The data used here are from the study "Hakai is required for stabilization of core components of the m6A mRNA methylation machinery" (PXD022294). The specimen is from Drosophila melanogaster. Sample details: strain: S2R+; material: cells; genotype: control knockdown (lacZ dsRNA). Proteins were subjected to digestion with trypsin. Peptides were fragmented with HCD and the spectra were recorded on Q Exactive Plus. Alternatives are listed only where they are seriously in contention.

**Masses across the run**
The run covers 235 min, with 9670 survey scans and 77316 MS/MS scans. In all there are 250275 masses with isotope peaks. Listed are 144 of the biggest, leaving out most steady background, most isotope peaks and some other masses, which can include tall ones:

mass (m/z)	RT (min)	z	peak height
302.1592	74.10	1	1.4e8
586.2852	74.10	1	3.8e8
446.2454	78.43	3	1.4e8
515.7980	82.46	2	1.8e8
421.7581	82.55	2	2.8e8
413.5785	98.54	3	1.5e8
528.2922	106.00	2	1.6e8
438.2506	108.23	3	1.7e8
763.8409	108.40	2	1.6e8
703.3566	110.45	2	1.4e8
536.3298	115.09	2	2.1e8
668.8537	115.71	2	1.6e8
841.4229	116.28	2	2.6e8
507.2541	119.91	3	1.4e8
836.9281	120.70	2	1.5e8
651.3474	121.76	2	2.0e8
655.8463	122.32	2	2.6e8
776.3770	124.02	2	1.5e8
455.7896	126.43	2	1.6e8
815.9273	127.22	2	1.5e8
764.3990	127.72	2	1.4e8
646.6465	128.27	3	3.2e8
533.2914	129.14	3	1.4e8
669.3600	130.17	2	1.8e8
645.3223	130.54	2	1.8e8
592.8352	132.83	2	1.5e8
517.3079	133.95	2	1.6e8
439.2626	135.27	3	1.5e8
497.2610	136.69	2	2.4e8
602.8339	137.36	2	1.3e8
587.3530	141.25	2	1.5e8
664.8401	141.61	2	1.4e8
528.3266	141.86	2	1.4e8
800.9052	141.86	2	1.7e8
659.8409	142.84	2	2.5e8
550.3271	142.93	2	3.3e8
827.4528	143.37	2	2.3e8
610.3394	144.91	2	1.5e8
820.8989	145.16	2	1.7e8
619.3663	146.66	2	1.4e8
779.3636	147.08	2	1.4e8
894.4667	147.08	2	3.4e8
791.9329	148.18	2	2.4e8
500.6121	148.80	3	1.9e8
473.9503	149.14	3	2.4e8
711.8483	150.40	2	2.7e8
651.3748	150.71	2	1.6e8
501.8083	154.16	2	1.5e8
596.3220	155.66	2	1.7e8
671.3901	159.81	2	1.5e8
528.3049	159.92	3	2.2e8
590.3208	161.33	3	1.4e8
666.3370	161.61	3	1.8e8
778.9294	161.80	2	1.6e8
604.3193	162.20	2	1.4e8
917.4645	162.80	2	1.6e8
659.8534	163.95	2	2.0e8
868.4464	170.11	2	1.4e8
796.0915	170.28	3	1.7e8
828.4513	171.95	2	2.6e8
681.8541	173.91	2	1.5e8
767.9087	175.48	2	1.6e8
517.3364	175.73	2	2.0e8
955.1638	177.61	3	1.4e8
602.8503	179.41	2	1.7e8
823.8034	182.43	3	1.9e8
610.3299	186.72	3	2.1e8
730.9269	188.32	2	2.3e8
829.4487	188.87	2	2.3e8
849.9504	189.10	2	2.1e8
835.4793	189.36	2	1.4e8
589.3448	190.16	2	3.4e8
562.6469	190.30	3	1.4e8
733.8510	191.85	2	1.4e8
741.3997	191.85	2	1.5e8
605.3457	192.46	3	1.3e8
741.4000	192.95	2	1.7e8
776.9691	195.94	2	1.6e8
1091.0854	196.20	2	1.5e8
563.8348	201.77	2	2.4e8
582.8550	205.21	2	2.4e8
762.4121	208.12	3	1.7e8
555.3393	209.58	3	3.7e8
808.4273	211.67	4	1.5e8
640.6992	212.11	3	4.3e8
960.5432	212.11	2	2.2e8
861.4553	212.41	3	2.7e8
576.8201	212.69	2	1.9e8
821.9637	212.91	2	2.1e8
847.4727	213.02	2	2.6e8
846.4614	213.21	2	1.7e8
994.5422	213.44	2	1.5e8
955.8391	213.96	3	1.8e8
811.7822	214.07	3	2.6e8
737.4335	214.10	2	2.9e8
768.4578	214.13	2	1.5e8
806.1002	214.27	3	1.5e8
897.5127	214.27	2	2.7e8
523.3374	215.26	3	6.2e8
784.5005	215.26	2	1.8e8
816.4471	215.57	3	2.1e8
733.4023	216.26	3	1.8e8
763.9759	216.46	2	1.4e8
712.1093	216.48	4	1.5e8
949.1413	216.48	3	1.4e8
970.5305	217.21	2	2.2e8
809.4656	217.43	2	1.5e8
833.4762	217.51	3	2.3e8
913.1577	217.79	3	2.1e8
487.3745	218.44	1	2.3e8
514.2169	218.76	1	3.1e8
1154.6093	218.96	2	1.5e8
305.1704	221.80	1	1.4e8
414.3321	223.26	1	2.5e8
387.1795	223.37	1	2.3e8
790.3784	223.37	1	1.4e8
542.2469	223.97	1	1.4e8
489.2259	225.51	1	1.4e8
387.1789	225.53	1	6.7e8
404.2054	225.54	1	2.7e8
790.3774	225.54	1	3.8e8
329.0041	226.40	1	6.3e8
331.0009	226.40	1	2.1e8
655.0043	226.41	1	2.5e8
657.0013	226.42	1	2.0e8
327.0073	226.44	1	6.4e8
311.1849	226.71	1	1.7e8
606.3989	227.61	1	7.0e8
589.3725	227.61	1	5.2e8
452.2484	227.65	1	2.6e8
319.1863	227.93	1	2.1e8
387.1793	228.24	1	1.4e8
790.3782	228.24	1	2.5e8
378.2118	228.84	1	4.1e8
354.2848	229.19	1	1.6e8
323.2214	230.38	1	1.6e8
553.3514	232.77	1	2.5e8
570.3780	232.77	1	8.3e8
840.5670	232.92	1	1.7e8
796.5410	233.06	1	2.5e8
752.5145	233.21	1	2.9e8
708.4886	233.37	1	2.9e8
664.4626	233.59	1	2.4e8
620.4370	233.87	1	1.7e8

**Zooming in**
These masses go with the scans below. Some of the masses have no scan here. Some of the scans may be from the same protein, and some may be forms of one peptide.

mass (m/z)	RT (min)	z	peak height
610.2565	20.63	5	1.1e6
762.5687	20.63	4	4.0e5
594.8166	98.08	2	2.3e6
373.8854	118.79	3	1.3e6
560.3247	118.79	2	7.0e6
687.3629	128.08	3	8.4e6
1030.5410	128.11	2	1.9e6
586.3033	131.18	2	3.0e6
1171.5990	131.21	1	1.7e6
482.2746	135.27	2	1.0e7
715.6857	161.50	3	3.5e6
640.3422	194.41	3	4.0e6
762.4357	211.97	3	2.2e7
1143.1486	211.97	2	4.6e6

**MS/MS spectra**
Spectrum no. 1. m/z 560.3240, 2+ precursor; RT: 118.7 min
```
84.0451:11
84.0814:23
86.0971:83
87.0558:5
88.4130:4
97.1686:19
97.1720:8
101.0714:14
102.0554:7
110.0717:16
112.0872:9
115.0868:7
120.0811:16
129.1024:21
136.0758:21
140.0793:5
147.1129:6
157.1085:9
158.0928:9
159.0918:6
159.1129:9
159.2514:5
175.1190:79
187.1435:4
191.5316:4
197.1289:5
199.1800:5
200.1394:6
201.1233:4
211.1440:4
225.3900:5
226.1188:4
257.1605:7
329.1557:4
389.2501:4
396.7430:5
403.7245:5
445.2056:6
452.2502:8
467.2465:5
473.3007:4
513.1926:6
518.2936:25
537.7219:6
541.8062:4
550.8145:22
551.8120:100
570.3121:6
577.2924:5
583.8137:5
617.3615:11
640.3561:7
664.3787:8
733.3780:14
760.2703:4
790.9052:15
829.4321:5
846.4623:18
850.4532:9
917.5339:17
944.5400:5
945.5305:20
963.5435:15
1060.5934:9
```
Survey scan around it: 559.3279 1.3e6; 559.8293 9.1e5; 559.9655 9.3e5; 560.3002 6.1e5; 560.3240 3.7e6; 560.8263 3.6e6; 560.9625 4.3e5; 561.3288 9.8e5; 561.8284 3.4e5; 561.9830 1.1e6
Marked peaks:
ion	m/z
y1+ +R	175.1190
y5+	664.3787
y6+ +W	850.4532
y7+ +L	963.5435
b4+	570.3121
b5+ +Y	733.3780
b6+ +L	846.4623
b7+ +V	945.5305
y1-H2O+	157.1085
y1-NH3+	158.0928
y2-NH3+	257.1605
b6-NH3+	829.4321
a7+	917.5339
precursor-NH3++	551.8120
imm(L/I)	86.0971
imm(N)	87.0558
imm(R-NH3)	112.0872
imm(Y)	136.0758
imm(W)	159.0918
Candidate peptides:
#1 RLWNYLVR 99%
Source protein: Rabconnectin-3A (Rbcn-3A, Q9W425)

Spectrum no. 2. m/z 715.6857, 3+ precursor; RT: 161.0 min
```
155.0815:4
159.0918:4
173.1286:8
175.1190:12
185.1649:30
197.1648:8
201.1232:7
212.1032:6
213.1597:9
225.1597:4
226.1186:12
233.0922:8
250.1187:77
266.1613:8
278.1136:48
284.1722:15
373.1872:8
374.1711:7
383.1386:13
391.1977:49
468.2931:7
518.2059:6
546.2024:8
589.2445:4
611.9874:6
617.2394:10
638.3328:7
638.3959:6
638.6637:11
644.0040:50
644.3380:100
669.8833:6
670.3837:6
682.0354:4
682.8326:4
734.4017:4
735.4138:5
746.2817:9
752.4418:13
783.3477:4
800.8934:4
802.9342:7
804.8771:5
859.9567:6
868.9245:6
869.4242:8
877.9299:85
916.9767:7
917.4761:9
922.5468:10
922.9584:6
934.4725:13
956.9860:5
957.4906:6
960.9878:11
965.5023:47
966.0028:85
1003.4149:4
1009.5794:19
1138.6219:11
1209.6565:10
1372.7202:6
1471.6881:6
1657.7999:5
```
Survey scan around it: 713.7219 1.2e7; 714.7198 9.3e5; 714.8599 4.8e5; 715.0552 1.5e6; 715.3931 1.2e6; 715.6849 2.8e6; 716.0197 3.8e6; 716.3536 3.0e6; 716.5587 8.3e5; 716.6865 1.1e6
Marked peaks:
ion	m/z
y2+ +HK	284.1722
y4+ +AI	468.2931
y6+ +GL	638.3959
y7+ +N	752.4418
y9+ +GI	922.5468
y10+ +S	1009.5794
y11+ +E	1138.6219
y12+ +A	1209.6565
y13+ +Y	1372.7202
y14++ +C[+125.0477]	800.8934
y15+ +G	1657.7999
y16++ +P	877.9299
y17++ +I	934.4725
b2+ +NY	278.1136
b3+ +I	391.1977
y2-H2O+	266.1613
y7-NH3+	735.4138
y16-H2O++	868.9245
y16-NH3++	869.4242
b3-H2O+	373.1872
b3-NH3+	374.1711
a2+	250.1187
int(PG)	155.0815
int(PGC[+125.0477])	383.1386
int(PGC[+125.0477]Y)	546.2024
int(PGC[+125.0477]YA)	617.2394
int(PGC[+125.0477]YAE)	746.2817
Candidate peptides:
#1 NYIPGC[+125.0477]YAESGINGLAIHK 99%
Source protein: Rabconnectin-3A (Rbcn-3A, Q9W425)

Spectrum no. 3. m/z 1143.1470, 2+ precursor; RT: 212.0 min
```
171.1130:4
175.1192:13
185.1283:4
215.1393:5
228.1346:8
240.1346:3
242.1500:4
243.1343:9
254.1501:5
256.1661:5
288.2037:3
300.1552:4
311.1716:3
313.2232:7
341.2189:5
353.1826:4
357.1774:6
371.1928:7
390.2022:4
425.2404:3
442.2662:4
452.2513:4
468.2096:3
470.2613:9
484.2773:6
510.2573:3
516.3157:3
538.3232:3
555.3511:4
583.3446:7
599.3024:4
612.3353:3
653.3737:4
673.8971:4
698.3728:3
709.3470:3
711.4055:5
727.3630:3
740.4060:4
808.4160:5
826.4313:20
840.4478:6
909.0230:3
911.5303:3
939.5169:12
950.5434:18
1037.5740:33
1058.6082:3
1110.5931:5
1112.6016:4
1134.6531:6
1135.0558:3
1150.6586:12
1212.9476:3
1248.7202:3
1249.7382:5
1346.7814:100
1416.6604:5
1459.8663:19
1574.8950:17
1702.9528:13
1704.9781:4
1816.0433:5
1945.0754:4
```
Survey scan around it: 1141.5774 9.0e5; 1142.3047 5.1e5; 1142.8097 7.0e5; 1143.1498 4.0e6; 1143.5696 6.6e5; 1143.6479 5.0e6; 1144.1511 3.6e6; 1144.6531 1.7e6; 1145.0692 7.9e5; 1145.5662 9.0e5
Marked peaks:
ion	m/z
y1+ +R	175.1192
y2+ +L	288.2037
y4+ +EV	516.3157
y5+ +H	653.3737
y6+ +S	740.4060
y8+ +PL	950.5434
y9+ +S	1037.5740
y10+ +I	1150.6586
y11+ +V	1249.7382
y12+ +P	1346.7814
y12++	673.8971
y13+ +L	1459.8663
y14+ +D	1574.8950
y15+ +Q	1702.9528
y16+ +L	1816.0433
y17+ +E	1945.0754
b2+ +VA	171.1130
b3+ +G	228.1346
b4+ +I	341.2189
b5+ +E	470.2613
b6+ +L	583.3446
b7+ +Q	711.4055
b8+ +D	826.4313
b9+ +L	939.5169
b12+ +PVI	1248.7202
b5-H2O+	452.2513
b8-H2O+	808.4160
a4+	313.2232
a5+	442.2662
a6+	555.3511
int(IE-CO)	215.1393
int(LQ)	242.1500
int(IE)	243.1343
int(GIE)	300.1552
int(ELQ-H2O)	353.1826
int(LQD)	357.1774
int(ELQ)	371.1928
int(DLPV)	425.2404
int(IELQ)	484.2773
Candidate peptides:
#1 VAGIELQDLPVISPLSHEVLR 99%
Source protein: Rabconnectin-3A (Rbcn-3A, Q9W425)

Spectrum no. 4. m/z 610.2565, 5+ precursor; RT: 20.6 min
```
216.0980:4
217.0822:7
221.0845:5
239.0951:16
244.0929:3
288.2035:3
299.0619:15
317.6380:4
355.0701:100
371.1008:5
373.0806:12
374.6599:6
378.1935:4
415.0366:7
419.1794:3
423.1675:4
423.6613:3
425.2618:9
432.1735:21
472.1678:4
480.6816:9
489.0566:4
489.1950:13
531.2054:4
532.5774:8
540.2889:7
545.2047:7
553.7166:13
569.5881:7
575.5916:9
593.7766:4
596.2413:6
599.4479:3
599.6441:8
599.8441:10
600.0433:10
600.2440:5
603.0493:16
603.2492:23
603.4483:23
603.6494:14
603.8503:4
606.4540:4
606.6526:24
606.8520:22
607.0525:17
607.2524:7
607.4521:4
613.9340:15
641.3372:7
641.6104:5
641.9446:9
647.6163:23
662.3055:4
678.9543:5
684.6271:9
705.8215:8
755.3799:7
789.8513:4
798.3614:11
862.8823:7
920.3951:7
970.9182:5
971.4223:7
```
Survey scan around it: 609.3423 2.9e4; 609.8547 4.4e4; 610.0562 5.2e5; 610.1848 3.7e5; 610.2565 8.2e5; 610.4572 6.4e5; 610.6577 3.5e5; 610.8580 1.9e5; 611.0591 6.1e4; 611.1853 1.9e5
Marked peaks:
ion	m/z
y2+ +IR	288.2035
y3+ +H	425.2618
y4+ +D	540.2889
y5+ +T	641.3372
y6+ +N	755.3799
y6++	378.1935
y10++	593.7766
y11++ +H	662.3055
y12++ +S	705.8215
y14++ +GQ	798.3614
y14+++	532.5774
y15++ +E	862.8823
y15+++	575.5916
y16++ +D	920.3951
y16+++	613.9340
y17++ +T	970.9182
y17+++	647.6163
b4+	419.1794
b6++ +TN	317.6380
b7++ +N	374.6599
b8++ +D	432.1735
b9++ +N	489.1950
b10++ +E	553.7166
y14-NH3++	789.8513
b8-H2O++	423.1675
b8-NH3++	423.6613
b9-NH3++	480.6816
b10-NH3++	545.2047
precursor-H2O^5	606.4540
precursor-NH3^5	606.6526
precursor-NH3^5 isotope	606.8520
precursor-NH3^5 2nd isotope	607.0525
precursor-NH3^5 3rd isotope	607.2524
y17++ isotope	971.4223
Candidate peptides:
#1 GSHHTNNDNETDEGQSHSTNENTDHIR isolated at M+1 99%
Source protein: Rabconnectin-3A (Rbcn-3A, Q9W425)

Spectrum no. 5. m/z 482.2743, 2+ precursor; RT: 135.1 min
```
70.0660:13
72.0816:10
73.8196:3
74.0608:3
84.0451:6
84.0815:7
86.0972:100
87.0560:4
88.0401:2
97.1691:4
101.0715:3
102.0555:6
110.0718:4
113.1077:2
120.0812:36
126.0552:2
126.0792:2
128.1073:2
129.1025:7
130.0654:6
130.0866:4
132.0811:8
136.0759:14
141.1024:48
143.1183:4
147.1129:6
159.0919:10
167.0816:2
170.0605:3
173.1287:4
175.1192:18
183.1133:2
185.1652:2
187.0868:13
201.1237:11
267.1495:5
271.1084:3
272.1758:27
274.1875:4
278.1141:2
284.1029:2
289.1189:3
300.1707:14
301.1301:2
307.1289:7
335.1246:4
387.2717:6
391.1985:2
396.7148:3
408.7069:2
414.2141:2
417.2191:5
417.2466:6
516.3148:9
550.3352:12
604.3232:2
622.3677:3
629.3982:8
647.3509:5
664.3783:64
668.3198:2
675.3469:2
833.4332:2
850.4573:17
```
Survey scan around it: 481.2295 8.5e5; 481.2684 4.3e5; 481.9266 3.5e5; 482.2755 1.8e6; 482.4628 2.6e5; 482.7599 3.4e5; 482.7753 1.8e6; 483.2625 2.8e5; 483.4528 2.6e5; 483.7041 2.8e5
Against scan 1, the neutral mass is about 156.10 Da lighter. Recurring here: that scan's y1+, y5+ and y6+. Shifted by that mass: that scan's b4+ to 414.2141 (b3+ here).
Marked peaks:
ion	m/z
y1+ +R	175.1192
y2+ +V	274.1875
y3+ +L	387.2717
y4+ +Y	550.3352
y5+ +N	664.3783
y6+ +W	850.4573
b2+ +LW	300.1707
b3+ +N	414.2141
y5-NH3+	647.3509
y6-NH3+	833.4332
y6-NH3++	417.2191
a2+	272.1758
int(NY)	278.1141
int(WN)	301.1301
int(NYL)	391.1985
imm(V)	72.0816
imm(L/I)	86.0972
imm(N)	87.0560
imm(Y)	136.0759
imm(W)	159.0919
Candidate peptides:
#1 LWNYLVR 99%
Source protein: Rabconnectin-3A (Rbcn-3A, Q9W425)

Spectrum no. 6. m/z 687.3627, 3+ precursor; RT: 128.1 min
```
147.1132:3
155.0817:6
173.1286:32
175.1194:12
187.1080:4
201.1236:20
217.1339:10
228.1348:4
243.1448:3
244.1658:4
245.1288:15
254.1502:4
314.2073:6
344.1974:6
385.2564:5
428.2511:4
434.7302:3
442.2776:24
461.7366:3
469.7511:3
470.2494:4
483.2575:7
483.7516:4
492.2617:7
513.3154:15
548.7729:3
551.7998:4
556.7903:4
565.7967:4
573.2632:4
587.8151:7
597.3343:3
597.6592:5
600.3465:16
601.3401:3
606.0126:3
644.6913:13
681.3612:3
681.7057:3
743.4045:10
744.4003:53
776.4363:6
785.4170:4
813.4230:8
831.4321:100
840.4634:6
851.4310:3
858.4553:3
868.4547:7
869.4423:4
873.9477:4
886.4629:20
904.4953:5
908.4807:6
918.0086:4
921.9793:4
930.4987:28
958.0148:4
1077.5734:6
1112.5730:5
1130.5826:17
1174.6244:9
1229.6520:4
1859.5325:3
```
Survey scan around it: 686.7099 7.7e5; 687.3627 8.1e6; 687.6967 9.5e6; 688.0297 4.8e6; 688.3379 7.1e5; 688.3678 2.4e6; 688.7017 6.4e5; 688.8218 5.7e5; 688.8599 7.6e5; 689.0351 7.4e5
Marked peaks:
ion	m/z
y1+ +R	175.1194
y3+ +PI	385.2564
y4+ +G	442.2776
y5+ +A	513.3154
y6+ +S	600.3465
y7++ +S	344.1974
y8+ +G	744.4003
y9+ +S	831.4321
y10+ +V	930.4987
y11+ +F	1077.5734
y12+ +P	1174.6244
y12++	587.8151
y17++	873.9477
b2+ +SL	201.1236
b3+ +L	314.2073
b4+ +N	428.2511
b7+ +KDN	785.4170
b8+ +T	886.4629
b9++ +P	492.2617
b10+ +F	1130.5826
b10++	565.7967
b11+ +V	1229.6520
y9-H2O+	813.4230
y18-NH3++	921.9793
b8-H2O+	868.4547
b8-NH3+	869.4423
b8-H2O++	434.7302
b9-H2O++	483.2575
b9-NH3++	483.7516
b10-H2O+	1112.5730
b10-H2O++	556.7903
a2+	173.1286
precursor-H2O+++	681.3612
int(GP)	155.0817
int(VS)	187.1080
int(PF-CO)	217.1339
int(LN)	228.1348
int(NK)	243.1448
int(PF)	245.1288
Candidate peptides:
#1 SLLNKDNTPFVSGSSAGPIR 99%
Source protein: Rabconnectin-3A (Rbcn-3A, Q9W425)

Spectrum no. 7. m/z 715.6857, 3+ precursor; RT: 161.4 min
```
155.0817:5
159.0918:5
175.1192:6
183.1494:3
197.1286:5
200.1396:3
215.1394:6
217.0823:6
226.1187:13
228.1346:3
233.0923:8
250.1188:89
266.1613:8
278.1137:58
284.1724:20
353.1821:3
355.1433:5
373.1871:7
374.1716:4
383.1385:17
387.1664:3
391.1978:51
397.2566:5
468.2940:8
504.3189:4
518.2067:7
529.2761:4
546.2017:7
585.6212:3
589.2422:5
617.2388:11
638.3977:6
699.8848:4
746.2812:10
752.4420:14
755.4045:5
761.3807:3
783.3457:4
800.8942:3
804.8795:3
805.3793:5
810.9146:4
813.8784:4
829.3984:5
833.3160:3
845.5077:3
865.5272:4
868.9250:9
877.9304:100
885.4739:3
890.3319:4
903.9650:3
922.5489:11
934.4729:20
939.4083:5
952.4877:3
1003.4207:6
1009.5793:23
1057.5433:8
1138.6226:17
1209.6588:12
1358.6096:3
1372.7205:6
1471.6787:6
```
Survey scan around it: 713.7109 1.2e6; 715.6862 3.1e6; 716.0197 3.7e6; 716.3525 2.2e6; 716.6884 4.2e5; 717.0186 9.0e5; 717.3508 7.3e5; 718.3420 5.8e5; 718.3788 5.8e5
The same precursor as scan 2 and at about the same time. Shared peaks include that scan's y9+, y10+, y11+, y12+, y13+, y14++, y16++ and y17++.
Marked peaks:
ion	m/z
y2+ +HK	284.1724
y3+ +I	397.2566
y4+ +A	468.2940
y6+ +GL	638.3977
y7+ +N	752.4420
y8+ +I	865.5272
y9+ +G	922.5489
y10+ +S	1009.5793
y11+ +E	1138.6226
y12+ +A	1209.6588
y13+ +Y	1372.7205
y14++ +C[+125.0477]	800.8942
y15++ +G	829.3984
y16++ +P	877.9304
y16+++	585.6212
y17++ +I	934.4729
b2+ +NY	278.1137
b3+ +I	391.1978
y2-H2O+	266.1613
y16-H2O++	868.9250
b3-H2O+	373.1871
b3-NH3+	374.1716
a2+	250.1188
int(PG)	155.0817
int(IN-CO)	200.1396
int(ES)	217.0823
int(IN)	228.1346
int(PGC[+125.0477])	383.1385
int(PGC[+125.0477]Y)	546.2017
int(PGC[+125.0477]YA)	617.2388
int(PGC[+125.0477]YAE)	746.2812
Candidate peptides:
#1 NYIPGC[+125.0477]YAESGINGLAIHK 99%
Source protein: Rabconnectin-3A (Rbcn-3A, Q9W425)

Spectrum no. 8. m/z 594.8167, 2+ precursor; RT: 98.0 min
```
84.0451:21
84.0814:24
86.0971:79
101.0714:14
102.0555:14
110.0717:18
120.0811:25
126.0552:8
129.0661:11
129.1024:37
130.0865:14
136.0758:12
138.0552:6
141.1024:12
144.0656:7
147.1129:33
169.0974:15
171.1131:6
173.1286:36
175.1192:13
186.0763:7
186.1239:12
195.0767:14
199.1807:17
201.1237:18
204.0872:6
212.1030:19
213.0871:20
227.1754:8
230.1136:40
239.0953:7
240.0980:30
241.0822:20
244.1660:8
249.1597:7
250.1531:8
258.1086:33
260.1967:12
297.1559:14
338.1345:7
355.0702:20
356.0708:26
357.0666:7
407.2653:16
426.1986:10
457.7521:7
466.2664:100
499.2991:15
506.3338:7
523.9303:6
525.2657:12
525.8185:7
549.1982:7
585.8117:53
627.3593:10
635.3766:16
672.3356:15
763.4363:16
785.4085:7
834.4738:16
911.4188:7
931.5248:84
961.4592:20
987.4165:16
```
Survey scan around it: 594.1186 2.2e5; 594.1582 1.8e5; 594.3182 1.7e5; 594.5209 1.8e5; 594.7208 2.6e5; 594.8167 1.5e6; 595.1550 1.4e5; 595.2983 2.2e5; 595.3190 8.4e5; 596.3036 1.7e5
Marked peaks:
ion	m/z
y1+ +K	147.1129
y2+ +I	260.1967
y3+ +F	407.2653
y4+ +V	506.3338
y5+ +E	635.3766
y6+ +Q	763.4363
y7+ +A	834.4738
y8+ +P	931.5248
y8++	466.2664
b2+ +QE	258.1086
b4+ +PA	426.1986
y1-H2O+	129.1024
y1-NH3+	130.0865
y8-NH3++	457.7521
b2-H2O+	240.0980
b2-NH3+	241.0822
b3-NH3+	338.1345
b8-H2O+	911.4188
a1+	101.0714
a2+	230.1136
precursor-H2O++	585.8117
int(PA-CO)	141.1024
int(PA)	169.0974
int(PAQ)	297.1559
int(PAQEV)	525.2657
int(PAQEVF)	672.3356
imm(E-H2O)	84.0451
imm(K-NH3)	84.0814
imm(L/I)	86.0971
imm(E)	102.0555
imm(F)	120.0811
Candidate peptides:
#1 QEPAQEVFIK 99%
Source protein: Rabconnectin-3A (Rbcn-3A, Q9W425)

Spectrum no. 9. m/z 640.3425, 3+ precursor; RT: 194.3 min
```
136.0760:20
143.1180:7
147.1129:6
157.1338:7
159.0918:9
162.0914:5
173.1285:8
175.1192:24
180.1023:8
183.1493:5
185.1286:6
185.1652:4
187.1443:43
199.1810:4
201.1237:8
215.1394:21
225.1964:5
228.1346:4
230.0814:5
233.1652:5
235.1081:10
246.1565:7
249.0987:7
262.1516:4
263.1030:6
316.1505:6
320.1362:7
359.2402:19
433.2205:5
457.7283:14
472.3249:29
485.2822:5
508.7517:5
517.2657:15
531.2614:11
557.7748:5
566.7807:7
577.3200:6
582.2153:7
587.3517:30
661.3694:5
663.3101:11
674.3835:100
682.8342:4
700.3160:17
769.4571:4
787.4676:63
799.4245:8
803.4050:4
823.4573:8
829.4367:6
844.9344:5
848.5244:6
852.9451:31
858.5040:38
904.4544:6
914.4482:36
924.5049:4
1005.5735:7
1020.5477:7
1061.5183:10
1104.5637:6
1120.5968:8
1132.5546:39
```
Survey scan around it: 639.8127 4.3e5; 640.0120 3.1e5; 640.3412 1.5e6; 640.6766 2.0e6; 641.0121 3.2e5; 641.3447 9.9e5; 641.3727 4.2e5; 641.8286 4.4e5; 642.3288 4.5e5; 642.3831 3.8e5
Marked peaks:
ion	m/z
y1+ +R	175.1192
y2+ +A	246.1565
y3+ +I	359.2402
y4+ +L	472.3249
y5+ +D	587.3517
y6+ +S	674.3835
y7+ +L	787.4676
y8+ +A	858.5040
y9+ +F	1005.5735
y10+ +D	1120.5968
y14++	852.9451
b2+ +TL	215.1394
b4+ +NR	485.2822
b6+ +WQ	799.4245
b7+ +D	914.4482
b7++	457.7283
b8+ +F	1061.5183
b8++	531.2614
b9+ +A	1132.5546
b9++	566.7807
y7-H2O+	769.4571
b9-H2O++	557.7748
a2+	187.1443
a9+	1104.5637
int(AL-CO)	157.1338
int(LS-CO)	173.1285
int(AL)	185.1286
int(LS)	201.1237
int(LN)	228.1346
int(DF-CO)	235.1081
int(DF)	263.1030
int(LSD)	316.1505
imm(W)	159.0918
Candidate peptides:
#1 TLNRWQDFALSDLIAR 99%
Source protein: Rabconnectin-3A (Rbcn-3A, Q9W425)

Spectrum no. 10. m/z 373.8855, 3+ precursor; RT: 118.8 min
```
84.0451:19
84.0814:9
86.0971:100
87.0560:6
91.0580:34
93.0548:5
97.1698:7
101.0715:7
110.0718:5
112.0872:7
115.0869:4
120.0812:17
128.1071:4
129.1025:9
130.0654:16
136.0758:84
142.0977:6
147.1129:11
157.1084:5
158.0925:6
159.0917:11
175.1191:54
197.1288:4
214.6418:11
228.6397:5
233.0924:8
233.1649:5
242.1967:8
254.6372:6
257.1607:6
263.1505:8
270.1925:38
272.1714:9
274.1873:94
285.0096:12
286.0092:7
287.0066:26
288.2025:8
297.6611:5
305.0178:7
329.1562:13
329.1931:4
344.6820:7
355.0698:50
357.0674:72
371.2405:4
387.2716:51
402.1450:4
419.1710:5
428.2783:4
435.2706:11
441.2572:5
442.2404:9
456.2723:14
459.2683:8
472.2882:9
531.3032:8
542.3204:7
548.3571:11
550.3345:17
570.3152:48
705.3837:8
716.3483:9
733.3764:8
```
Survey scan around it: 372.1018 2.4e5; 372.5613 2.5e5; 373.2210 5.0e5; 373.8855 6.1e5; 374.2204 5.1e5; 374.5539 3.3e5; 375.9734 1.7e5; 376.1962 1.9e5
Same neutral mass as scan 1, at another charge and at about the same time. Recurring here: scan 1's b4+, b5+ and y1+.
Marked peaks:
ion	m/z
y1+ +R	175.1191
y2+ +V	274.1873
y3+ +L	387.2716
y4+ +Y	550.3345
b2+ +RL	270.1925
b3+ +W	456.2723
b3++	228.6397
b4+ +N	570.3152
b5+ +Y	733.3764
y1-H2O+	157.1084
y1-NH3+	158.0925
y2-NH3+	257.1607
b5-NH3+	716.3483
a2+	242.1967
a3+	428.2783
a4+	542.3204
a5+	705.3837
imm(L/I)	86.0971
imm(N)	87.0560
imm(R-NH3)	112.0872
imm(Y)	136.0758
imm(W)	159.0917
Candidate peptides:
#1 RLWNYLVR 99%
Source protein: Rabconnectin-3A (Rbcn-3A, Q9W425)

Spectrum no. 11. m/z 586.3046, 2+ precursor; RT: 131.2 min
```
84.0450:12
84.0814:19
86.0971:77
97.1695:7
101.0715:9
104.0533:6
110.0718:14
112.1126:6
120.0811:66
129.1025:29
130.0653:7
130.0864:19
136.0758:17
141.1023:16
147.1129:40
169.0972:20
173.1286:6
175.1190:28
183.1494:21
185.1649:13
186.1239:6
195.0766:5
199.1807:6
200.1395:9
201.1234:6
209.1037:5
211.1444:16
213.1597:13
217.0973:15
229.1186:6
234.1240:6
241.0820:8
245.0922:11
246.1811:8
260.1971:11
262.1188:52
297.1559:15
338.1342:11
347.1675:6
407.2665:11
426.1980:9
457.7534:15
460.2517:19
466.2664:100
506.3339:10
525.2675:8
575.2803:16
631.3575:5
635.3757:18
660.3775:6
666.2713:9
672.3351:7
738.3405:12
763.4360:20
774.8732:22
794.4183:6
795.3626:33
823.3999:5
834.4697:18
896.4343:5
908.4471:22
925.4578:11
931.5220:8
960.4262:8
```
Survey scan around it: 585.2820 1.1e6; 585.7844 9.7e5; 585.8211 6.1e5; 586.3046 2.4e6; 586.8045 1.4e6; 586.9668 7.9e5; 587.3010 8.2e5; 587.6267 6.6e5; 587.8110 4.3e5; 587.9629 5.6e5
Against scan 8, this peptide measures about 17.02 Da lighter. Recurring here: that scan's y2+, y3+, y4+, y5+, y6+, y7+, y8+ and y8++. Moved by the same mass: that scan's b2+ to 241.0820.
Marked peaks:
ion	m/z
y1+ +K	147.1129
y2+ +I	260.1971
y3+ +F	407.2665
y4+ +V	506.3339
y5+ +E	635.3757
y6+ +Q	763.4360
y7+ +A	834.4697
y8+ +P	931.5220
y8++	466.2664
b2+ +[-17.0265]-QE	241.0820
b3+ +P	338.1342
b6+ +AQE	666.2713
y1-H2O+	129.1025
y1-NH3+	130.0864
y8-NH3++	457.7534
a1+	84.0450
int(PA-CO)	141.1023
int(PA)	169.0972
int(EV-CO)	201.1234
int(EV)	229.1186
int(PAQ)	297.1559
int(EPAQ)	426.1980
int(PAQEV)	525.2675
int(PAQEVF)	672.3351
imm(K-NH3)	84.0814
imm(L/I)	86.0971
imm(Q)	101.0715
imm(F)	120.0811
Candidate peptides:
#1 [-17.0265]-QEPAQEVFIK 99%
Source protein: Rabconnectin-3A (Rbcn-3A, Q9W425)

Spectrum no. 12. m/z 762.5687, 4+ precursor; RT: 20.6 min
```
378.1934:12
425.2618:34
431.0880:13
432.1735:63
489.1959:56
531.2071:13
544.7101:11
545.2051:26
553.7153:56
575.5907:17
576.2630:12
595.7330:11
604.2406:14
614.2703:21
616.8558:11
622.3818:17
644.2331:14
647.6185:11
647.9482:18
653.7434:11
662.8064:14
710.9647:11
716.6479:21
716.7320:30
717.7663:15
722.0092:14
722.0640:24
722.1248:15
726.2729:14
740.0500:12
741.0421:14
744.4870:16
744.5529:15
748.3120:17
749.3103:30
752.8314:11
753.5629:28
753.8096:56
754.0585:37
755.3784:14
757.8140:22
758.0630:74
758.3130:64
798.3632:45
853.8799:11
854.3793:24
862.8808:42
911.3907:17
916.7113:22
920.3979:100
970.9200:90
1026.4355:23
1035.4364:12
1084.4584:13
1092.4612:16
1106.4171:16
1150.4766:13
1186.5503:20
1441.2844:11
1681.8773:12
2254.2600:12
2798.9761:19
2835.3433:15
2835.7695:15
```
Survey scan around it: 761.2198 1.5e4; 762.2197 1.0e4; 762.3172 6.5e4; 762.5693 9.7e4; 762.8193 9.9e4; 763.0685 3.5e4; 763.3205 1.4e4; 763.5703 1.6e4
Marked peaks:
ion	m/z
y3+ +HIR	425.2618
y6+ +NTD	755.3784
y6++	378.1934
y10+	1186.5503
y14++	798.3632
y15++ +E	862.8808
y15+++	575.5907
y16++ +D	920.3979
y17++ +T	970.9200
y17+++	647.6185
y18++ +E	1035.4364
y19++ +N	1092.4612
b7+	748.3120
b8++ +D	432.1735
b9++ +N	489.1959
b10+ +E	1106.4171
b10++	553.7153
b11++ +T	604.2406
b13++ +DE	726.2729
y15-H2O++	853.8799
y16-H2O++	911.3907
y18-H2O++	1026.4355
b10-H2O++	544.7101
b10-NH3++	545.2051
b11-NH3++	595.7330
b13-NH3++	717.7663
precursor-H2O++++	757.8140
precursor-NH3++++	758.0630
y17+++ isotope	647.9482
b7+ isotope	749.3103
precursor-NH3++++ isotope	758.3130
y15-H2O++ isotope	854.3793
Candidate peptides:
#1 GSHHTNNDNETDEGQSHSTNENTDHIR isolated at M+1 90%
Source protein: Rabconnectin-3A (Rbcn-3A, Q9W425)

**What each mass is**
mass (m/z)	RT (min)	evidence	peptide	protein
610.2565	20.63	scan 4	GSHHTNNDNETDEGQSHSTNENTDHIR isolated at M+1	Rbcn-3A
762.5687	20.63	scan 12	GSHHTNNDNETDEGQSHSTNENTDHIR isolated at M+1	Rbcn-3A
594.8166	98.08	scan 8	QEPAQEVFIK	Rbcn-3A
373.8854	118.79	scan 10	RLWNYLVR	Rbcn-3A
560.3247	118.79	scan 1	RLWNYLVR	Rbcn-3A
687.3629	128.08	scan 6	SLLNKDNTPFVSGSSAGPIR	Rbcn-3A
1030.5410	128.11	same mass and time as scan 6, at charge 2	SLLNKDNTPFVSGSSAGPIR	Rbcn-3A
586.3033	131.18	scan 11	[-17.0265]-QEPAQEVFIK	Rbcn-3A
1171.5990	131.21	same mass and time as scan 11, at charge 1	[-17.0265]-QEPAQEVFIK	Rbcn-3A
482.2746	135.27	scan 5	LWNYLVR	Rbcn-3A
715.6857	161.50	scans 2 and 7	NYIPGC[+125.0477]YAESGINGLAIHK	Rbcn-3A
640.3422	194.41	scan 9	TLNRWQDFALSDLIAR	Rbcn-3A
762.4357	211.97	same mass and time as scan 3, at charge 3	VAGIELQDLPVISPLSHEVLR	Rbcn-3A
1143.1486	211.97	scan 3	VAGIELQDLPVISPLSHEVLR	Rbcn-3A

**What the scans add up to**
- Scans 1, 2, 3, 4, 5, 6, 7, 8, 9, 10, 11 and 12: 8 peptides of Rabconnectin-3A (Rbcn-3A, Q9W425). These scans cover residues 2906-2942, 2948-2966, 2969-3006 and 3019-3045 of its 3426 residues.